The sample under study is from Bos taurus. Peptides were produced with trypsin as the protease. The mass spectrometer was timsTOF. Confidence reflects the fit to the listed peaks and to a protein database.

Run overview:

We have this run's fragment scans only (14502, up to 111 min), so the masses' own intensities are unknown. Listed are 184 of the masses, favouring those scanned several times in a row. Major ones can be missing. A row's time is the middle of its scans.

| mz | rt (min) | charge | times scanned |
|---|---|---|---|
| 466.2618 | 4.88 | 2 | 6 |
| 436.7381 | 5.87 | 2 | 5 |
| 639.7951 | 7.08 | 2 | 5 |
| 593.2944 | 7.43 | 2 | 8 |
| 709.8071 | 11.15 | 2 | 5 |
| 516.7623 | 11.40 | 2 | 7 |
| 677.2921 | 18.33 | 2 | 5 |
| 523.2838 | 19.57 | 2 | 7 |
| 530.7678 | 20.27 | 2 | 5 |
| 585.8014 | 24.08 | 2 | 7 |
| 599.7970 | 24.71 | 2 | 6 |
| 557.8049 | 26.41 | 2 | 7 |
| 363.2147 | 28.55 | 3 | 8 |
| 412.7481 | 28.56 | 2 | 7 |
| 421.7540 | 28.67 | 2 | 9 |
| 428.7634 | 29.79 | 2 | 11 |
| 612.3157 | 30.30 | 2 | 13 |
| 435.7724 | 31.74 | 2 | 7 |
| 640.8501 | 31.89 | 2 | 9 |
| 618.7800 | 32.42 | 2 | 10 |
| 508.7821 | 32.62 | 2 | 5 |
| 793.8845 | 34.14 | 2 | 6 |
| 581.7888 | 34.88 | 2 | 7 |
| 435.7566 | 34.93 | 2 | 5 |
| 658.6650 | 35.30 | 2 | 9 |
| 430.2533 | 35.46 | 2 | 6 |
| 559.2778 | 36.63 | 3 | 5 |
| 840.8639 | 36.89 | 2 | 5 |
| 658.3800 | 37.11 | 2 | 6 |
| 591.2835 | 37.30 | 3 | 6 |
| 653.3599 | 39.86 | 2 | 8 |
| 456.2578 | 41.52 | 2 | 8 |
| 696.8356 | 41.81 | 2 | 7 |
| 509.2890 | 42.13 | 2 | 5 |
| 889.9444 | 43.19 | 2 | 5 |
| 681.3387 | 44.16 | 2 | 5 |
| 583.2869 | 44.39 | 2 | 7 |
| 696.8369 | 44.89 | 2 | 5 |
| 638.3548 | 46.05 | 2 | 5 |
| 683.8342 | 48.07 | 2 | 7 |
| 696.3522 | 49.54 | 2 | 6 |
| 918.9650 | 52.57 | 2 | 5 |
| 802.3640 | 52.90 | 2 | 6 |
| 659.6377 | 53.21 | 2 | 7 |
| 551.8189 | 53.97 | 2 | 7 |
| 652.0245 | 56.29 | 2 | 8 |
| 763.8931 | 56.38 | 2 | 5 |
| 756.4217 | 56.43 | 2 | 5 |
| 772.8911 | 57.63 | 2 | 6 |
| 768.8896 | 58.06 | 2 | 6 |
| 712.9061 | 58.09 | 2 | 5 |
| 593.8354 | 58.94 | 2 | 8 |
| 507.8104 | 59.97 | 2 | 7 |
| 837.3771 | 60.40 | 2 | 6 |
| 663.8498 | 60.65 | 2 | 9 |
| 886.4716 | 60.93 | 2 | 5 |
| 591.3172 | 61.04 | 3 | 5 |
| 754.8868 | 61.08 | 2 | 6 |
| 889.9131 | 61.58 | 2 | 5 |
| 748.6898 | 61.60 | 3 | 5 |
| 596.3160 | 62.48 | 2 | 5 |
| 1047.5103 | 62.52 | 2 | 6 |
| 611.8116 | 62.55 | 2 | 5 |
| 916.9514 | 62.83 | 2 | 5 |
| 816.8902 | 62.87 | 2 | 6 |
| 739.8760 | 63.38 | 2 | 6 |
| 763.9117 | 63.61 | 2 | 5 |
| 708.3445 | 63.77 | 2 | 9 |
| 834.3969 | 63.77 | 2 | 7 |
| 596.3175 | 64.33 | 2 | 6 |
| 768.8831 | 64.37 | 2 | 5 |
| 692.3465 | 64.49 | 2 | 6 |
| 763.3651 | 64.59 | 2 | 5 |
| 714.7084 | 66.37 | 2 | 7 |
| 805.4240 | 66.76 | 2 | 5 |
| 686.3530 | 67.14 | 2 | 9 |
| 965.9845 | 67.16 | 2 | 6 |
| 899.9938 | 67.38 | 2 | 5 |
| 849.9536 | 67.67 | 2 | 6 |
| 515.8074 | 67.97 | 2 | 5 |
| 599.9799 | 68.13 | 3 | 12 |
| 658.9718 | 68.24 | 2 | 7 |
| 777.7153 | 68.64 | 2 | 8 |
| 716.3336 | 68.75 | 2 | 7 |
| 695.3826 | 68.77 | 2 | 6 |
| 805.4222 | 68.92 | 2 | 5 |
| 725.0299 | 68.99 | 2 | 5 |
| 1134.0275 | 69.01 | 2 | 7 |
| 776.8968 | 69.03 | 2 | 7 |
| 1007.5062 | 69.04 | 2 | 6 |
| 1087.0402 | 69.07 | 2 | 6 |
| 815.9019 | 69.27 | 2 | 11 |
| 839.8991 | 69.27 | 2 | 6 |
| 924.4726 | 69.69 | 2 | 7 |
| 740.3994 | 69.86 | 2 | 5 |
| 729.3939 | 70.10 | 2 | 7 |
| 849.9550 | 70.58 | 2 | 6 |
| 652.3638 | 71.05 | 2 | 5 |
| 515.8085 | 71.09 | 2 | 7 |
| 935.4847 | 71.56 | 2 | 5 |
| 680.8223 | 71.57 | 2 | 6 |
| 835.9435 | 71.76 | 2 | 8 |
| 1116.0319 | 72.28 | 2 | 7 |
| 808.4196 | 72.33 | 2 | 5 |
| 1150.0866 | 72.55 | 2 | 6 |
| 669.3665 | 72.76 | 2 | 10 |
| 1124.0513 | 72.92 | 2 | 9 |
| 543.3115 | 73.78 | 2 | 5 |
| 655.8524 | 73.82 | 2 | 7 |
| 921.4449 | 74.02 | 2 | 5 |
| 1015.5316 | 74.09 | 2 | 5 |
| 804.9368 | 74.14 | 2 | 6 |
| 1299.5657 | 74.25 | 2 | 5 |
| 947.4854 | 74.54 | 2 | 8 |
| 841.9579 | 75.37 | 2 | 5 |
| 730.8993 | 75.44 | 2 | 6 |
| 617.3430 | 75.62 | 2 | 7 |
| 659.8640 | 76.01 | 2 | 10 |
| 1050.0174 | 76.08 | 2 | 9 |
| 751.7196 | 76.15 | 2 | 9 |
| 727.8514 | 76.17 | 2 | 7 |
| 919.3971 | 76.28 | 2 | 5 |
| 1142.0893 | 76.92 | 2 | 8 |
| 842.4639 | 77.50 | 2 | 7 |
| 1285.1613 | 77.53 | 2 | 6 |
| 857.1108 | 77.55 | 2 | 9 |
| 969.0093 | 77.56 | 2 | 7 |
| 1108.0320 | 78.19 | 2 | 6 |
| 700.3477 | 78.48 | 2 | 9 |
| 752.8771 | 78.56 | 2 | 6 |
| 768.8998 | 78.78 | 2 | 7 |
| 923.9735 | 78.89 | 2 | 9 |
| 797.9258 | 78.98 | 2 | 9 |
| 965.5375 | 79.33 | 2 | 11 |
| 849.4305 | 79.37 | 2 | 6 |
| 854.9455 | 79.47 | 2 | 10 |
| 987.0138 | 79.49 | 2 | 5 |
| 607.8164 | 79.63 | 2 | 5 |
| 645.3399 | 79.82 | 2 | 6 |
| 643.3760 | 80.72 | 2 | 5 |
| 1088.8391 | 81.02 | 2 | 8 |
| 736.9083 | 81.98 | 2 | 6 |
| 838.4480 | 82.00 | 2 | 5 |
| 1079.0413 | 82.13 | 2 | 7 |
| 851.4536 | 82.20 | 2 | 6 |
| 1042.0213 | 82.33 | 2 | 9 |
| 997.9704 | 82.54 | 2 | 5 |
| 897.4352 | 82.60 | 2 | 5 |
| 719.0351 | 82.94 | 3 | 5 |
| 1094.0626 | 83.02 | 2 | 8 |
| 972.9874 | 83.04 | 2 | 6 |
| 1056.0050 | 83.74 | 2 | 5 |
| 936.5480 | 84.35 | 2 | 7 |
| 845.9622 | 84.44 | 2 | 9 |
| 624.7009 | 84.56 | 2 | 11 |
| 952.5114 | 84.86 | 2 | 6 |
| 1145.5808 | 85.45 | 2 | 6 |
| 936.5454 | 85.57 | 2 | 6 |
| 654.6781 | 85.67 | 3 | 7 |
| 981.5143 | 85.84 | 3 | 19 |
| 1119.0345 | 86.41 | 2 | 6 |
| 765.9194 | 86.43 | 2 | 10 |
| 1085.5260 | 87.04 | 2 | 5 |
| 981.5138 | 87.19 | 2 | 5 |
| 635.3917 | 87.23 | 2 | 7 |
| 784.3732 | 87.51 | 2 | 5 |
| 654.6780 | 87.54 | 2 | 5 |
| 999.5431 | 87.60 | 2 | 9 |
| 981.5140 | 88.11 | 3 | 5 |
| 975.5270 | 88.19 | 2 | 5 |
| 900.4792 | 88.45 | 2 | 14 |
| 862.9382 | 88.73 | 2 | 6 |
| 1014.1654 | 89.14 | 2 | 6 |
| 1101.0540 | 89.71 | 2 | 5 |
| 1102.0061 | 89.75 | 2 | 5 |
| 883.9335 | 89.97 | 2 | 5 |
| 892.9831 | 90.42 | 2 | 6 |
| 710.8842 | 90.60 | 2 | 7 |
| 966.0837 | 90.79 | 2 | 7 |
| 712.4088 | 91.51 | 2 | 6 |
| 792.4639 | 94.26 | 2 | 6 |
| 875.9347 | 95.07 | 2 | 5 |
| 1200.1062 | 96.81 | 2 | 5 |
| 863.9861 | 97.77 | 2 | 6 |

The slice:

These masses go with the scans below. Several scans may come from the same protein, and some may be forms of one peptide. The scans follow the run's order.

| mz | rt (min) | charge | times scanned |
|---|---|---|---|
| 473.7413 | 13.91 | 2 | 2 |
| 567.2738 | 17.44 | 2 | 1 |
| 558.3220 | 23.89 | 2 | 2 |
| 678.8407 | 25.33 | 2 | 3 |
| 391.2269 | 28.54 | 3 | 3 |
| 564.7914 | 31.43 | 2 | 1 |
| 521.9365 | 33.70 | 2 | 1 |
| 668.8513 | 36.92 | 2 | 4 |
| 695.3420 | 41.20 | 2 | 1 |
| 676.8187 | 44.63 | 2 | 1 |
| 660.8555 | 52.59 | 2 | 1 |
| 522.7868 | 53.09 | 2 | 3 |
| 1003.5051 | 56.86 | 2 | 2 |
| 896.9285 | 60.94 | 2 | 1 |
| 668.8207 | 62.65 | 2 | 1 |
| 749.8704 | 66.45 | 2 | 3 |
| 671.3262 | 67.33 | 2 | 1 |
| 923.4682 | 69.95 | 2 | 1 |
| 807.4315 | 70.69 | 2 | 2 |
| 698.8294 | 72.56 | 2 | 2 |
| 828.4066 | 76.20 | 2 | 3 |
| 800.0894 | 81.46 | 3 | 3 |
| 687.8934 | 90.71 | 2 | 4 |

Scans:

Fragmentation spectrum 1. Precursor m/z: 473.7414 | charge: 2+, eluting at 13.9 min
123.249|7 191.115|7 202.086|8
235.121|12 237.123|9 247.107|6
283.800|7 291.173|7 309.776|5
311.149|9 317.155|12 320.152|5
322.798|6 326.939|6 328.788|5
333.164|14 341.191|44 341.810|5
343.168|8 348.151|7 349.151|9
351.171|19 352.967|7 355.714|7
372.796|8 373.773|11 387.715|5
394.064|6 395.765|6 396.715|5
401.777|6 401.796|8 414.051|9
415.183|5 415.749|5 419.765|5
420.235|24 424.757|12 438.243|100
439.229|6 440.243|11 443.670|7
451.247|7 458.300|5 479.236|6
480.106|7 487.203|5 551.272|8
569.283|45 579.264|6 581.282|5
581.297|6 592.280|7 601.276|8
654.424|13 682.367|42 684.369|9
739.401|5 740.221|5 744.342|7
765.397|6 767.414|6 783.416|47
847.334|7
What each peak is: 341.191 = y3 +HGK | 438.243 = y4 +P | 569.283 = y5 +M | 682.367 = y6 +L | 783.416 = y7 +T | 420.235 = y4-H2O | 765.397 = y7-H2O | 247.107 = b2-H2O | 237.123 = a2
Proposed peptides: {"YTLMPHGK": "almost certain, 99%"}
Protein: NACHT domain-containing protein (LOC100301263, G3N2C1)

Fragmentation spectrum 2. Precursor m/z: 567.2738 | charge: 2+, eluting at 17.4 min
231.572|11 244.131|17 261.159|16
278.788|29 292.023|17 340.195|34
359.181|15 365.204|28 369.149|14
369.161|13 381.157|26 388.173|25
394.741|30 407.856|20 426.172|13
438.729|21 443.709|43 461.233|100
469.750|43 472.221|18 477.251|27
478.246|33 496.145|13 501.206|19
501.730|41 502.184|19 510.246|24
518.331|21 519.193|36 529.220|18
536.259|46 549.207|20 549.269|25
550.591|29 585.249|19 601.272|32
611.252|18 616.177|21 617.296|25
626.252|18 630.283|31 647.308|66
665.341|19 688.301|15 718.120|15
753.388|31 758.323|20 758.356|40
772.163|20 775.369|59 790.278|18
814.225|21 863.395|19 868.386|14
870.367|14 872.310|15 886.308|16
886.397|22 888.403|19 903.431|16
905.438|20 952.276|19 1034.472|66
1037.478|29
What each peak is: 261.159 = y2 +NK | 461.233 = y4 +AE | 647.308 = y5 +W | 775.369 = y6 +Q | 903.431 = y7 +Q | 1034.472 = y8 +M | 359.181 = b3 +VMQ | 244.131 = y2-NH3 | 630.283 = y5-NH3 | 758.356 = y6-NH3 | 886.397 = y7-NH3 | 443.709 = y7-NH3 2+ | 501.206 = WAEN internal
Proposed peptides: {"VMQQWAENK": "almost certain, 99%"}
Protein: NLR family pyrin domain containing 8 (NLRP8, E1BL33)

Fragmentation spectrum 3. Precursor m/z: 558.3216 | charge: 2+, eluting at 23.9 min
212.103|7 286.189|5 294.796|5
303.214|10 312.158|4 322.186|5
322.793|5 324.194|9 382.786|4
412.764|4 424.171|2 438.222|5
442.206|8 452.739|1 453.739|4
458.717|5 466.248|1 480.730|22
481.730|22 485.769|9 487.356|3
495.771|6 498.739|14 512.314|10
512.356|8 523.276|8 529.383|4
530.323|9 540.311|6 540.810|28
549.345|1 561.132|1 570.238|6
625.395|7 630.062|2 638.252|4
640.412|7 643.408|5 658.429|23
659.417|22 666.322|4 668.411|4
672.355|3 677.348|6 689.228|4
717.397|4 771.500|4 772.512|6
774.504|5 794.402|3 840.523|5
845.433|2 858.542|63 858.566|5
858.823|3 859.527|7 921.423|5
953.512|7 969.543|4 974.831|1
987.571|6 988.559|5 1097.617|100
What each peak is: 303.214 = y2 +RK | 529.383 = y4 +LI | 658.429 = y5 +E | 771.500 = y6 +L | 858.542 = y7 +S | 987.571 = y8 +E | 969.543 = b8 | 286.189 = y2-NH3 | 512.356 = y4-NH3 | 640.412 = y5-H2O | 840.523 = y7-H2O | 570.238 = b5-NH3
Proposed peptides: {"QESLELIRK": "almost certain, 99%"}
Protein: Complement C3 (C3, Q2UVX4)

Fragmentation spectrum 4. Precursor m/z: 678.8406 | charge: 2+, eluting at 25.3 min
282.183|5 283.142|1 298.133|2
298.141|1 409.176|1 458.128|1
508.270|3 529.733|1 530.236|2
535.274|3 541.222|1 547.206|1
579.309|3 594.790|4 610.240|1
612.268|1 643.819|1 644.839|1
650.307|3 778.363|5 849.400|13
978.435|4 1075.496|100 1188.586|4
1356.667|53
What each peak is: 535.274 = y5 | 650.307 = y6 +D | 778.363 = y7 +Q | 849.400 = y8 +A | 978.435 = y9 +E | 1075.496 = y10 +P | 1188.586 = y11 +I | 594.790 = y11 2+ | 282.183 = b3 +API | 508.270 = b5 +PE | 579.309 = b6 +A | 529.733 = y10-NH3 2+ | 1356.667 = p | 541.222 = PEAQD internal | 530.236 = y10-NH3 2+ isotope
Proposed peptides: {"APIPEAQDSVSSR": "almost certain, 99%"}
Protein: Stomatin-like protein 2, mitochondrial (STOML2, Q32LL2)

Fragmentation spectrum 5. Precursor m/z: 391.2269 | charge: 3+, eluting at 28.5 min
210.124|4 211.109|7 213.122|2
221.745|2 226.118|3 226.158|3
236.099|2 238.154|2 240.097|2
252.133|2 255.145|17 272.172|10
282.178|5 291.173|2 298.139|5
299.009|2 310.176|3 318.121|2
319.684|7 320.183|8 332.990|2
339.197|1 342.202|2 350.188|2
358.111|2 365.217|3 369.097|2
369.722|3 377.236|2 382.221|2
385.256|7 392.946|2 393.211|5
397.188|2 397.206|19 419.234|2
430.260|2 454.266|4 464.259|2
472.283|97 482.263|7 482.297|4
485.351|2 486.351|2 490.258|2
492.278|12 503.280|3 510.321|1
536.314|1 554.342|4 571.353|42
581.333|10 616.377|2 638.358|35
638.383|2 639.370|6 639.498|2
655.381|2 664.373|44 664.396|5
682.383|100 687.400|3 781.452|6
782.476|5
What each peak is: none
Proposed peptides: unknown

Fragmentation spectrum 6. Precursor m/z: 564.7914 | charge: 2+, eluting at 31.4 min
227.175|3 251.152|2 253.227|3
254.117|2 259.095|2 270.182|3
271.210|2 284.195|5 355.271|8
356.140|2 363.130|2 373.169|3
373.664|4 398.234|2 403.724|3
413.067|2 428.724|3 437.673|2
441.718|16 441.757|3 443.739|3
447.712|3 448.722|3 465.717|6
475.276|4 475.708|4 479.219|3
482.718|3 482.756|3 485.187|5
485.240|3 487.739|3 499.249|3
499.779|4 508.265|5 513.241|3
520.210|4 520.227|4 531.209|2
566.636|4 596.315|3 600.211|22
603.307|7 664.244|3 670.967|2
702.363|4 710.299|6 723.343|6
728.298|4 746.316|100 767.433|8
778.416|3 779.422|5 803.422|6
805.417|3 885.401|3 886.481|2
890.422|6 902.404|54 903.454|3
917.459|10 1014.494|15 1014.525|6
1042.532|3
What each peak is: 520.227 = y4 | 746.316 = y6 +PE | 373.664 = y6 2+ | 902.404 = y8 +GV | 227.175 = b2 +II | 284.195 = b3 +G | 373.169 = y3-H2O | 728.298 = y6-H2O | 499.249 = y9-H2O 2+ | 270.182 = IGV internal | 485.187 = PEEE internal | 600.211 = PEEED internal
Proposed peptides: {"IIGVPEEEDK": "highly likely, 90%"}
Protein: Transposase (Q1L836)

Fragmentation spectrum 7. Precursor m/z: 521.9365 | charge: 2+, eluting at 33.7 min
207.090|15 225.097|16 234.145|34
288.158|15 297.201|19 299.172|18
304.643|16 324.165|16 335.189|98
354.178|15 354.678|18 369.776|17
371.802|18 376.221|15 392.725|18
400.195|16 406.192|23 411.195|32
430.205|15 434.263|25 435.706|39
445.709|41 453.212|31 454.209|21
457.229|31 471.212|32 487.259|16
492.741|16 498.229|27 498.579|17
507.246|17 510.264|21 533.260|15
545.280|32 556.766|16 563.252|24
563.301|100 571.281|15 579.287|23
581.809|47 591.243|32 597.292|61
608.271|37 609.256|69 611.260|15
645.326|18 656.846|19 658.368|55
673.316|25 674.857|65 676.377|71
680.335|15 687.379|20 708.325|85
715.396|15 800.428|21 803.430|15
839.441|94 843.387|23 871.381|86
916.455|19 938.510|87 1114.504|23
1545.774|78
What each peak is: none
Proposed peptides: none found

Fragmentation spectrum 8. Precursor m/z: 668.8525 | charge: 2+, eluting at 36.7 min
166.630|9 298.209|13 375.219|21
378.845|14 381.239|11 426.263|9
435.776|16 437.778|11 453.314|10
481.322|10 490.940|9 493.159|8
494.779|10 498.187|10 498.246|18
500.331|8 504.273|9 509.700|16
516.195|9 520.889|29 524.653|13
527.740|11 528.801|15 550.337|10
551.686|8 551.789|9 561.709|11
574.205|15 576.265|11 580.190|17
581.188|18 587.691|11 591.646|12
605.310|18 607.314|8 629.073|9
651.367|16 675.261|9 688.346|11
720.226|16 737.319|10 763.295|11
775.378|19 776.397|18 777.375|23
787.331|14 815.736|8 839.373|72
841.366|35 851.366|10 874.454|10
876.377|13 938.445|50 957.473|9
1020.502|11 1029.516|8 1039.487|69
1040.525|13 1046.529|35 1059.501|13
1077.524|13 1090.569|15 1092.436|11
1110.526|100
What each peak is: 375.219 = y3 +DIK | 605.310 = y5 +TE | 839.373 = y7 +SM[+15.9949] | 938.445 = y8 +V | 1039.487 = y9 +T | 1110.526 = y10 +A | 298.209 = b3 +IIA | 688.346 = y6-CH4SO | 775.378 = y7-CH4SO | 1046.529 = y10-CH4SO | 381.239 = b4-H2O | 1059.501 = b10-H2O | 493.159 = M[+15.9949]TED internal
Proposed peptides: {"IIATVSM[+15.9949]TEDIK": "almost certain, 99%"}
Protein: Eukaryotic translation initiation factor 4 gamma 1 (EIF4G1, F1MX04)

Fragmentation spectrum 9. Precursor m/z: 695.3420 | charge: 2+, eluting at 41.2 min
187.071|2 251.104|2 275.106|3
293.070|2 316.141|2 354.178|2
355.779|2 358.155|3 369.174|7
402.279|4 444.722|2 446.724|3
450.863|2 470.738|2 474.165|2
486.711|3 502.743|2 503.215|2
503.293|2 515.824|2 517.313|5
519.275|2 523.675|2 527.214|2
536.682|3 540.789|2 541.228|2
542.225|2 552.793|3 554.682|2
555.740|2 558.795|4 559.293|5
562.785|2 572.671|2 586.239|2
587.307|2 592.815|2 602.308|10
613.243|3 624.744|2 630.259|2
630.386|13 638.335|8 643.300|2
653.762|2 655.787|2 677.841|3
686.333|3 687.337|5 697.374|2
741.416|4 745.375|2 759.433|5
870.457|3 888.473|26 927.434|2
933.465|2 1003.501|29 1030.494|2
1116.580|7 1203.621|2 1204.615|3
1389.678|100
What each peak is: 402.279 = y3 +RVK | 517.313 = y4 +D | 630.386 = y5 +L | 759.433 = y6 +E | 888.473 = y7 +E | 1003.501 = y8 +D | 1116.580 = y9 +L | 558.795 = y9 2+ | 1203.621 = y10 +S | 602.308 = y10 2+ | 187.071 = b2 +DA | 741.416 = y6-H2O | 870.457 = y7-H2O | 369.174 = b4-H2O | 613.243 = b6-H2O | 686.333 = p-H2O 2+ | 1389.678 = p | 358.155 = LDE internal
Proposed peptides: {"DASLDEELDRVK": "almost certain, 99%"}
Protein: Stomatin-like protein 2, mitochondrial (STOML2, Q32LL2)

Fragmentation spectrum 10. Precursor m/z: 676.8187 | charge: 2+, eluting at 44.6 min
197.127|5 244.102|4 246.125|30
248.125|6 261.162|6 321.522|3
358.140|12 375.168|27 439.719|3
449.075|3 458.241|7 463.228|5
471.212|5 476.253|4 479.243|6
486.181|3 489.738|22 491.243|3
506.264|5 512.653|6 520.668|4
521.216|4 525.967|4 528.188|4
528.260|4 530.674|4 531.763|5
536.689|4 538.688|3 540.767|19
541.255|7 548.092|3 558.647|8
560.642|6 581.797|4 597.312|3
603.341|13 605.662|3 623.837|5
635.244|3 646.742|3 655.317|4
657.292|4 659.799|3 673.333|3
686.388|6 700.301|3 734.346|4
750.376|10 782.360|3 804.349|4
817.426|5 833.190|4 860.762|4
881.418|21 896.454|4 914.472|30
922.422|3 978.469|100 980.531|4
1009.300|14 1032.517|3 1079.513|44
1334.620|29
What each peak is: 603.341 = y5 | 750.376 = y6 +M[+15.9949] | 881.418 = y7 +M | 978.469 = y8 +P | 489.738 = y8 2+ | 1079.513 = y9 +T | 375.168 = b3 +C[+57.0215]LT | 914.472 = y8-CH4SO | 246.125 = a2
Proposed peptides: {"C[+57.0215]LTPMM[+15.9949]SEVIR": "highly likely, 95%"}
Protein: enoyl-CoA hydratase (HADHA, A0A3Q1NDR1)

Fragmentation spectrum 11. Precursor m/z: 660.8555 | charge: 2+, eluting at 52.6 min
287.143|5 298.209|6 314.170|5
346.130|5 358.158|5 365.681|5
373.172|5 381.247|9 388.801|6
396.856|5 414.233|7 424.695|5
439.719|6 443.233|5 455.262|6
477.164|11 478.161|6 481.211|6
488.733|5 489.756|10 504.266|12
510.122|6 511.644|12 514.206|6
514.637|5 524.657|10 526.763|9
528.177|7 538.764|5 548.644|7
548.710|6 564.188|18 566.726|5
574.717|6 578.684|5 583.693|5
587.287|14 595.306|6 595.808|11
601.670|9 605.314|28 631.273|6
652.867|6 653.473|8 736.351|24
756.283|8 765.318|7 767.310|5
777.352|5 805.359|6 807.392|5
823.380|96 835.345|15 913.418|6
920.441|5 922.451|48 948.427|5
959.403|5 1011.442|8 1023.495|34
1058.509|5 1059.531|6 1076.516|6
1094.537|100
Compared with scan 8, the neutral mass is about 15.99 Da lighter. The peaks in common include scan 8's b3 and y5. Shifted by that mass: scan 8's y7 to 823.380, y8 to 922.451, y9 to 1023.495, y10 to 1094.537.
What each peak is: 504.266 = y4 | 605.314 = y5 +T | 736.351 = y6 +M | 823.380 = y7 +S | 922.451 = y8 +V | 1023.495 = y9 +T | 1094.537 = y10 +A | 298.209 = b3 +IIA | 1076.516 = y10-H2O | 538.764 = y10-H2O 2+ | 595.306 = y11-H2O 2+ | 595.808 = y11-NH3 2+ | 381.247 = b4-H2O | 358.158 = EDI internal | 477.164 = MTED internal
Proposed peptides: {"IIATVSMTEDIK": "almost certain, 99%"}
Protein: Eukaryotic translation initiation factor 4 gamma 1 (EIF4G1, F1MX04)

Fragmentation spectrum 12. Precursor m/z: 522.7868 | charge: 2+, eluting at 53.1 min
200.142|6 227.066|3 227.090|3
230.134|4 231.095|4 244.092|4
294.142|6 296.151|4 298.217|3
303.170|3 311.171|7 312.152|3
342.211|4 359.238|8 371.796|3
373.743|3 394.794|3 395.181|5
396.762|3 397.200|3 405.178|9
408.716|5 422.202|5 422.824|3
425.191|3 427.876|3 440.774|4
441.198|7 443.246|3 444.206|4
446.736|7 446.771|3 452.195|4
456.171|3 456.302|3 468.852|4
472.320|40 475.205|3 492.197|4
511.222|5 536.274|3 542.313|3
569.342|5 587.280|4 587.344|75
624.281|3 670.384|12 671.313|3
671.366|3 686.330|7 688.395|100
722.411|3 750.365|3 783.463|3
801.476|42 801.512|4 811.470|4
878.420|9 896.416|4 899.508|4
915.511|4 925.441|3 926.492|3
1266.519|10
What each peak is: 359.238 = y3 +IAR | 472.320 = y4 +I | 587.344 = y5 +D | 688.395 = y6 +T | 801.476 = y7 +L | 915.511 = y8 +N | 244.092 = b2 +EN | 686.330 = b6 | 342.211 = y3-NH3 | 569.342 = y5-H2O | 670.384 = y6-H2O | 671.366 = y6-NH3 | 783.463 = y7-H2O | 227.066 = b2-NH3 | 441.198 = b4-NH3 | 443.246 = LTDI internal | 444.206 = NLTD internal
Proposed peptides: {"ENLTDIIAR": "almost certain, 99%"}
Protein: Transmembrane protein 126A (TMEM126A, Q32L86)

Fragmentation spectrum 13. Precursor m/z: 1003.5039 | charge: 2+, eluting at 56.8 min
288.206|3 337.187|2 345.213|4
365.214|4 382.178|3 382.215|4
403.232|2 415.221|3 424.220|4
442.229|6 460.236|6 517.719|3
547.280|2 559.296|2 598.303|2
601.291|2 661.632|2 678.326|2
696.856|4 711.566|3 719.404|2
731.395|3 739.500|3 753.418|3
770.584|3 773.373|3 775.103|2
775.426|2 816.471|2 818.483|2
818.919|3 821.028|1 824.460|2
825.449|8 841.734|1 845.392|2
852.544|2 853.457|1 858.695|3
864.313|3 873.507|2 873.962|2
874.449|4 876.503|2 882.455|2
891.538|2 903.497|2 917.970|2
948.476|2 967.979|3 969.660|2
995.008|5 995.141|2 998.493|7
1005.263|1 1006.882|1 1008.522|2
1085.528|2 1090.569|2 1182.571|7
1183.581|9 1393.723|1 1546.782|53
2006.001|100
What each peak is: 288.206 = y2 +LR | 403.232 = y3 +D | 547.280 = y5 +GS | 773.373 = y7 +PE | 998.493 = y9 +PQ | 1085.528 = y10 +S | 1182.571 = y11 +P | 696.856 = y13 2+ +PL | 1546.782 = y15 +PG | 873.962 = y17 2+ +LS | 967.979 = y19 2+ +TS | 460.236 = b5 | 824.460 = b9 | 1008.522 = b11 +PS | 442.229 = b5-H2O | 903.497 = b10-H2O | 995.008 = p-NH3 2+ | 2006.001 = p | 1183.581 = y11 isotope
Proposed peptides: {"ATSLSPGPLPSPQPEGSDLR": "almost certain, 99%"}
Protein: NLR family pyrin domain containing 8 (NLRP8, E1BL33)

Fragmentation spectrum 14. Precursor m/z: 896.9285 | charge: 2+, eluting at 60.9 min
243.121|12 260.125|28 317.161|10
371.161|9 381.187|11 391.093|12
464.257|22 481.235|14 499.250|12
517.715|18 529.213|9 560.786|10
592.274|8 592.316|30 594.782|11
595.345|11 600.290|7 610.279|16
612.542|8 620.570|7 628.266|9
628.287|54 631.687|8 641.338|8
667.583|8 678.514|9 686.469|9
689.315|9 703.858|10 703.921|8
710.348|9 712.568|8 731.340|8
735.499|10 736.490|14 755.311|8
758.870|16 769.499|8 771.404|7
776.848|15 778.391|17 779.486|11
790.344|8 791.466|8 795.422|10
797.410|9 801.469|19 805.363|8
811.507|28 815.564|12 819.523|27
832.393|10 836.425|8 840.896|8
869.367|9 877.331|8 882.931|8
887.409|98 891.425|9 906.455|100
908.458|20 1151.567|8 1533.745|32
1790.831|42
What each peak is: none
Proposed peptides: no reliable match

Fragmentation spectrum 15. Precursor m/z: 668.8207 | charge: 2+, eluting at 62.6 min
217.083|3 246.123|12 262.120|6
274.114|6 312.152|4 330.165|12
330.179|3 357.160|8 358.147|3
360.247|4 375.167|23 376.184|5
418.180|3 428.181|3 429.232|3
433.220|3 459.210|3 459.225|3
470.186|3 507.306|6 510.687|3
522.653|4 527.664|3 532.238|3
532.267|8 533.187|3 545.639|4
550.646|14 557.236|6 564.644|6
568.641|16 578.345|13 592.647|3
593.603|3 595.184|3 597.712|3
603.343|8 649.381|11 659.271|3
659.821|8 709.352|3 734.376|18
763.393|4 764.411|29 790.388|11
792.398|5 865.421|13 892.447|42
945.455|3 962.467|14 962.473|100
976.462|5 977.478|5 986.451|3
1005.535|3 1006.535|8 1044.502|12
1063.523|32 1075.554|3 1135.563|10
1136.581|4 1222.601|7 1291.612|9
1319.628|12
Against scan 10, the neutral mass is about 16.00 Da lighter. Recurring here: that scan's b3 and y5. Moved by the same mass: scan 10's y6 to 734.376, y7 to 865.421, y8 to 962.473, y9 to 1063.523.
What each peak is: 603.343 = y5 | 734.376 = y6 +M | 865.421 = y7 +M | 433.220 = y7 2+ | 962.473 = y8 +P | 1063.523 = y9 +T | 532.267 = y9 2+ | 375.167 = b3 +C[+57.0215]LT | 945.455 = y8-NH3 | 357.160 = b3-H2O | 246.123 = a2 | 659.821 = p-H2O 2+ | 429.232 = SEVI internal
Proposed peptides: {"C[+57.0215]LTPMMSEVIR": "almost certain, 99%"}
Protein: enoyl-CoA hydratase (HADHA, A0A3Q1NDR1)
Probable co-eluting peptide: ISEIEDAAFLAR (2+, m/z 667.85): 330.165 = b3 | 892.447 = y8 | 976.462 = b9 | 1005.535 = y9

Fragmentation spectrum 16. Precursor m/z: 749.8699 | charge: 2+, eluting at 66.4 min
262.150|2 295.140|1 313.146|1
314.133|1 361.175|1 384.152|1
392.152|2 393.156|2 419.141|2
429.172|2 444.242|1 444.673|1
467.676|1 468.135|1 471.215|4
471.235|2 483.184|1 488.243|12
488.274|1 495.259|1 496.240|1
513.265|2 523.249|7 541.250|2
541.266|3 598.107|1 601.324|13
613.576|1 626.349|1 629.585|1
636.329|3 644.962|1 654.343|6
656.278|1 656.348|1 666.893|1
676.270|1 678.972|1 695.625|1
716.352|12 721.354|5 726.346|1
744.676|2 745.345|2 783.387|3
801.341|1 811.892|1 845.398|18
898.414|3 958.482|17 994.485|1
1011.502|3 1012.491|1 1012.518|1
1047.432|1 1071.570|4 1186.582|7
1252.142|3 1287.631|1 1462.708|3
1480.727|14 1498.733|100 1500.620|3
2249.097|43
What each peak is: 262.150 = y2 +SR | 488.243 = y4 +PE | 601.324 = y5 +L | 716.352 = y6 +D | 845.398 = y7 +E | 958.482 = y8 +L | 1071.570 = y9 +L | 1186.582 = y10 +D | 1287.631 = y11 +T | 721.354 = y13 2+ +PG | 313.146 = b4 | 541.266 = b6 +DL | 654.343 = b7 +L | 783.387 = b8 +E | 898.414 = b9 +D | 1011.502 = b10 +L | 471.215 = y4-NH3 | 471.235 = y8-NH3 2+ | 295.140 = b4-H2O | 523.249 = b6-H2O | 636.329 = b7-H2O | 513.265 = a6 | 626.349 = a7 | 1498.733 = p | 314.133 = PES internal
Proposed peptides: {"GPGTDLLEDLPESR": "almost certain, 99%"}
Protein: GATA binding protein 6 (GATA6, F1N1M2)

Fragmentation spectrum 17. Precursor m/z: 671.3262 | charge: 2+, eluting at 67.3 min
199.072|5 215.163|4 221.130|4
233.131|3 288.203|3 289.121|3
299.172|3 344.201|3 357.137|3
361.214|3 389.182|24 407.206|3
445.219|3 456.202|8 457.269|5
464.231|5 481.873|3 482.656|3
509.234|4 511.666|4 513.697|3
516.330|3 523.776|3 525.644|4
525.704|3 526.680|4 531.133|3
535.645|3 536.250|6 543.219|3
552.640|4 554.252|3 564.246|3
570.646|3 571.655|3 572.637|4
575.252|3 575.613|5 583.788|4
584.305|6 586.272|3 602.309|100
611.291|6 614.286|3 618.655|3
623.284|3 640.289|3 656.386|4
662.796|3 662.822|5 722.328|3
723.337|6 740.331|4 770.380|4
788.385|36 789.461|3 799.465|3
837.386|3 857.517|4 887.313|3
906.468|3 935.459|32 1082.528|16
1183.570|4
What each peak is: 361.214 = y3 +DVK | 602.309 = y6 +PGS | 788.385 = y7 +W | 935.459 = y8 +F | 1082.528 = y9 +F | 1183.570 = y10 +T | 554.252 = b5 | 740.331 = b6 +W | 837.386 = b7 +P | 584.305 = y6-H2O | 770.380 = y7-H2O | 583.788 = y10-NH3 2+ | 389.182 = b4-H2O | 536.250 = b5-H2O | 722.328 = b6-H2O | 662.822 = p-NH3 2+ | 357.137 = PGSD internal | 456.202 = PGSDV internal
Proposed peptides: {"TGTFFWPGSDVK": "almost certain, 99%"}
Protein: Ectonucleotide pyrophosphatase/phosphodiesterase family member 1 (ENPP1, F1MNS5)

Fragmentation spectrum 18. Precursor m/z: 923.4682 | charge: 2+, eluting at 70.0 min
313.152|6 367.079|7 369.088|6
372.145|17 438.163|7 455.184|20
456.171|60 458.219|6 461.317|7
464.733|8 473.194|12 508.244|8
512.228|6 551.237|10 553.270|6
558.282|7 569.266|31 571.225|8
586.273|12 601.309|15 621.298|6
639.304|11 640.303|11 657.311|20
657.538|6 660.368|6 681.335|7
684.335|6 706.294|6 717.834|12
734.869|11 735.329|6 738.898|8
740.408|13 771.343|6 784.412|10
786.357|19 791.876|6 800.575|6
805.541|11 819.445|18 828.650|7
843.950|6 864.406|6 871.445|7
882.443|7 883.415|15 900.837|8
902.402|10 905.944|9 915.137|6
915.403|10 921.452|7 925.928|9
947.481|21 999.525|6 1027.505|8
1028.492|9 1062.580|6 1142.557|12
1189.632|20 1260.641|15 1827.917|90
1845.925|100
What each peak is: 819.445 = y7 | 947.481 = y8 +Q | 1189.632 = y10 +EL | 1260.641 = y11 +A | 372.145 = b3 +QDQ | 473.194 = b4 +T | 586.273 = b5 +L | 657.311 = b6 +A | 786.357 = b7 +E | 1027.505 = b9 +LQ | 455.184 = b4-H2O | 456.171 = b4-NH3 | 569.266 = b5-NH3 | 639.304 = b6-H2O | 640.303 = b6-NH3 | 558.282 = a5 | 1845.925 = p | 458.219 = DQTL internal
Proposed peptides: {"QDQTLAELQNNMTLVK": "highly likely, 90%"}
Protein: Kinesin-like protein KIF20A (KIF20A, Q29RT6)

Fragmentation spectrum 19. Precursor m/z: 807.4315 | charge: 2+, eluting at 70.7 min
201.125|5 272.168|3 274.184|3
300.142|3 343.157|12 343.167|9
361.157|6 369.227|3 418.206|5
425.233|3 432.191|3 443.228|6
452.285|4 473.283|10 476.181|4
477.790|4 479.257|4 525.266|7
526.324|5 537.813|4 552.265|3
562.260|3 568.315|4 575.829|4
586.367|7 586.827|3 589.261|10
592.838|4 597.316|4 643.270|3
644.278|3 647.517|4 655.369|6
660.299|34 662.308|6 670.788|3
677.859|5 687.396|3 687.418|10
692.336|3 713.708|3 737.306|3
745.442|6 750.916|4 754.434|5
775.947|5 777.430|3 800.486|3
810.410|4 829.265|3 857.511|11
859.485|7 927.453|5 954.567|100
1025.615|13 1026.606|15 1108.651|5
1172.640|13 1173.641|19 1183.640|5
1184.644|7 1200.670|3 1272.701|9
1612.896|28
What each peak is: 274.184 = y2 +VR | 473.283 = y4 +QA | 586.367 = y5 +I | 687.418 = y6 +T | 800.486 = y7 +L | 857.511 = y8 +G | 954.567 = y9 +P | 477.790 = y9 2+ | 1025.615 = y10 +A | 1172.640 = y11 +M[+15.9949] | 586.827 = y11 2+ | 343.157 = b3 +DLN | 589.261 = b5 +VM[+15.9949] | 660.299 = b6 +A | 927.453 = b9 +PGL | 525.266 = b5-CH4SO | 643.270 = b6-NH3 | 201.125 = a2 | 432.191 = NVM[+15.9949]A internal
Proposed peptides: {"DLNVM[+15.9949]APGLTIQAVR": "almost certain, 99%"}
Protein: Erlin (ERLIN1, G3N0U8)

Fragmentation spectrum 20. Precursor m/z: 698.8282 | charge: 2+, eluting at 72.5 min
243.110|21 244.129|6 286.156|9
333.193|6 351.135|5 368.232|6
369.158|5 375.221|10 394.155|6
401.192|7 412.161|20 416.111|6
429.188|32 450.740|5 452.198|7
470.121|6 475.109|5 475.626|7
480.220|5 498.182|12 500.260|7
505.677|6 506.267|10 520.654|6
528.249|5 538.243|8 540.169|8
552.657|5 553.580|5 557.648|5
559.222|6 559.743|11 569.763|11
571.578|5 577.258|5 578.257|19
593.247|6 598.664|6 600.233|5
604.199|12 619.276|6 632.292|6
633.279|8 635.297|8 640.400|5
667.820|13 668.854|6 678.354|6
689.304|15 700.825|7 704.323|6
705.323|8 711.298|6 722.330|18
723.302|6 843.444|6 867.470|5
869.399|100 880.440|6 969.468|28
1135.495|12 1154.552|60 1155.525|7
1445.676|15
What each peak is: 375.221 = y3 +DLK | 506.267 = y4 +M | 635.297 = y5 +E | 722.330 = y6 +S | 869.399 = y7 +F | 1154.552 = y9 +WV | 243.110 = b2 +NQ | 429.188 = b3 +W | 528.249 = b4 +V | 704.323 = y6-H2O | 705.323 = y6-NH3 | 412.161 = b3-NH3 | 401.192 = a3 | 500.260 = a4 | 286.156 = WV internal
Proposed peptides: {"NQWVFSEMDLK": "almost certain, 99%"}
Protein: NLR family pyrin domain containing 8 (NLRP8, E1BL33)

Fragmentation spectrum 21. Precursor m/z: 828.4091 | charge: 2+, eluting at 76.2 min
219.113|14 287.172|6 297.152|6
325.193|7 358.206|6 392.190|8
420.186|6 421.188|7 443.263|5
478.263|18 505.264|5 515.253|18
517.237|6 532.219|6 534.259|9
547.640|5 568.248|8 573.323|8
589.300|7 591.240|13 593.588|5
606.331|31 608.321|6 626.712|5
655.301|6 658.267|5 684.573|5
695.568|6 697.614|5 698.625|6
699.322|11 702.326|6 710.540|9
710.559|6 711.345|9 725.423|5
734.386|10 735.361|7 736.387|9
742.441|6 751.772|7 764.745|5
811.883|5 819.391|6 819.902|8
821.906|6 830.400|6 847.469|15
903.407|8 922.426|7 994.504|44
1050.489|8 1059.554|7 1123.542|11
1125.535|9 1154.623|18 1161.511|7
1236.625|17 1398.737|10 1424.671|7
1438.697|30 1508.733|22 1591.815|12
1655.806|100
What each peak is: 478.263 = y4 | 606.331 = y5 +Q | 734.386 = y6 +Q | 847.469 = y7 +L | 994.504 = y8 +M[+15.9949] | 1123.542 = y9 +E | 1236.625 = y10 +L | 1508.733 = y14 | 219.113 = b2 +FA | 420.186 = b5 +GGS | 922.426 = b9 | 1050.489 = b10 +Q | 589.300 = y5-NH3 | 515.253 = b6-H2O | 1161.511 = b11-NH3 | 392.190 = a5 | 819.391 = p-H2O 2+ | 819.902 = p-NH3 2+ | 1655.806 = p
Proposed peptides: {"FAGGSLEM[+15.9949]LQQMISK": "almost certain, 99%"}
Protein: enoyl-CoA hydratase (HADHA, A0A3Q1NDR1)

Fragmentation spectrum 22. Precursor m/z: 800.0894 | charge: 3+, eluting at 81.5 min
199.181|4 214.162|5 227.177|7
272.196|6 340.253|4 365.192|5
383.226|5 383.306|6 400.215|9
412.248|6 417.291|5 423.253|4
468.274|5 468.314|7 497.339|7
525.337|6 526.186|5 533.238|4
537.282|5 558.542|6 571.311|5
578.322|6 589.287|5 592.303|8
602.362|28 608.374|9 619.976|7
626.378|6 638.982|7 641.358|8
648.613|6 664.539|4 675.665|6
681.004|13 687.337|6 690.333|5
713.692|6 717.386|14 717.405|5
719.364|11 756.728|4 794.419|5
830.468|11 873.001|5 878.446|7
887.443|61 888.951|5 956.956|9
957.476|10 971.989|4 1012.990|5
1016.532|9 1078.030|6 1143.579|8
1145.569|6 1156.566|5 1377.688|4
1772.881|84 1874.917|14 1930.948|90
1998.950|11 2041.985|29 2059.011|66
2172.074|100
What each peak is: 602.362 = y5 | 717.386 = y6 +D | 830.468 = y7 +I | 1016.532 = y9 +DA | 1145.569 = y10 +E | 1377.688 = y12 +MT | 1772.881 = y16 | 1930.948 = y18 +GT | 2059.011 = y19 +Q | 2172.074 = y20 +L | 227.177 = b2 +IL | 340.253 = b3 +L | 468.314 = b4 +Q | 525.337 = b5 +G | 626.378 = b6 +T | 878.446 = y16-NH3 2+ | 956.956 = y18-H2O 2+ | 957.476 = y18-NH3 2+ | 2041.985 = y19-NH3 | 1078.030 = y20-NH3 2+ | 608.374 = b6-H2O | 199.181 = a2 | 497.339 = a5 | 794.419 = p-NH3 3+ | 400.215 = LQGT internal
Proposed peptides: {"ILLQGTPVAQMTEDAIDGERLK": "almost certain, 99%"}
Protein: Complement C3 (C3, Q2UVX4)

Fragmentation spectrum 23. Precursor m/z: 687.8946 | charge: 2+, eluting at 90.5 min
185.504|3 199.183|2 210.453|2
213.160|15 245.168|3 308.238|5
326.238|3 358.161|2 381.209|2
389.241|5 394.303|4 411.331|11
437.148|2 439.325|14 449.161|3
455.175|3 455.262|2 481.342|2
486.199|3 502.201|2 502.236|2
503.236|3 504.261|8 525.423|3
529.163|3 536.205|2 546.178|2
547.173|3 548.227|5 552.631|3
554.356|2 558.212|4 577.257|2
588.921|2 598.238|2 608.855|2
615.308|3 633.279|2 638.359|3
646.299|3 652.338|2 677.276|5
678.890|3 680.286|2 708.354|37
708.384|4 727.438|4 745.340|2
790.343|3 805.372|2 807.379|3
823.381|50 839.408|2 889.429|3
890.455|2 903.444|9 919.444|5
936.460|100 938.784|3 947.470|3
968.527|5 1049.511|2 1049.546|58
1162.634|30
What each peak is: 389.241 = y3 +ELK | 504.261 = y4 +D | 708.354 = y6 +GF | 823.381 = y7 +D | 936.460 = y8 +L | 1049.546 = y9 +I | 1162.634 = y10 +L | 638.359 = y11 2+ +L | 213.160 = b2 +VL | 326.238 = b3 +L | 439.325 = b4 +I | 805.372 = y7-H2O | 919.444 = y8-NH3 | 308.238 = b3-H2O | 968.527 = b9-H2O | 411.331 = a4 | 678.890 = p-H2O 2+ | 358.161 = DEL internal | 449.161 = GFDE internal
Proposed peptides: {"VLLILDGFDELK": "almost certain, 99%"}
Protein: NACHT domain-containing protein (LOC100301263, G3N2C1)

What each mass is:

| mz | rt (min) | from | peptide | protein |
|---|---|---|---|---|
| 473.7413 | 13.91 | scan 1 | YTLMPHGK | NACHT domain-containing protein (G3N2C1) |
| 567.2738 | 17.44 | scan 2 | VMQQWAENK | NLRP8 |
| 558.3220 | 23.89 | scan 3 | QESLELIRK | C3 |
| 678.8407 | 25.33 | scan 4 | APIPEAQDSVSSR | STOML2 |
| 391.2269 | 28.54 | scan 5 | not assigned | - |
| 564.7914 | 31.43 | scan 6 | IIGVPEEEDK | Transposase (Q1L836) |
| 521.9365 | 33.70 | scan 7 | not assigned | - |
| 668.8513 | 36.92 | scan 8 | IIATVSM[+15.9949]TEDIK | EIF4G1 |
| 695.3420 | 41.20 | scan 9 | DASLDEELDRVK | STOML2 |
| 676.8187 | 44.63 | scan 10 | C[+57.0215]LTPMM[+15.9949]SEVIR | HADHA |
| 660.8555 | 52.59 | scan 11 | IIATVSMTEDIK | EIF4G1 |
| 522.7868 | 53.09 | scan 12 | ENLTDIIAR | TMEM126A |
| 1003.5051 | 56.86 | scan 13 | ATSLSPGPLPSPQPEGSDLR | NLRP8 |
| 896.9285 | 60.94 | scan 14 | not assigned | - |
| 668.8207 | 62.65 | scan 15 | C[+57.0215]LTPMMSEVIR | HADHA |
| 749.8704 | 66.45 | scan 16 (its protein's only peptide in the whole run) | GPGTDLLEDLPESR | GATA6 (rests on one peptide) |
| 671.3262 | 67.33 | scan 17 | TGTFFWPGSDVK | ENPP1 |
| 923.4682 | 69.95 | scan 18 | QDQTLAELQNNMTLVK | KIF20A |
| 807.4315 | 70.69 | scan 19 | DLNVM[+15.9949]APGLTIQAVR | ERLIN1 |
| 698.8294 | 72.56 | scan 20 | NQWVFSEMDLK | NLRP8 |
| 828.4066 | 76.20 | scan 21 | FAGGSLEM[+15.9949]LQQMISK | HADHA |
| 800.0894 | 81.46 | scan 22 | ILLQGTPVAQMTEDAIDGERLK | C3 |
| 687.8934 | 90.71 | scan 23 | VLLILDGFDELK | NACHT domain-containing protein (G3N2C1) |

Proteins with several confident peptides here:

- Scans 1 and 23: 2 peptides of NACHT domain-containing protein (LOC100301263, G3N2C1). These scans cover residues 149-160 and 462-469 of its 937 residues.
- Scans 2, 13 and 20: 3 peptides of NLR family pyrin domain containing 8 (NLRP8, E1BL33). These scans cover residues 225-233, 467-477 and 671-690 of its 1061 residues.
- Scans 3 and 22: 2 peptides of Complement C3 (C3, Q2UVX4). These scans cover residues 979-1000 and 1042-1050 of its 1661 residues.
- Scans 4 and 9: 2 peptides of Stomatin-like protein 2, mitochondrial (STOML2, Q32LL2). These scans cover residues 322-334 and 343-354 of its 356 residues.
- Scans 10, 15 and 21: 2 peptides of enoyl-CoA hydratase (HADHA, A0A3Q1NDR1). These scans cover residues 557-567 and 618-632 of its 770 residues.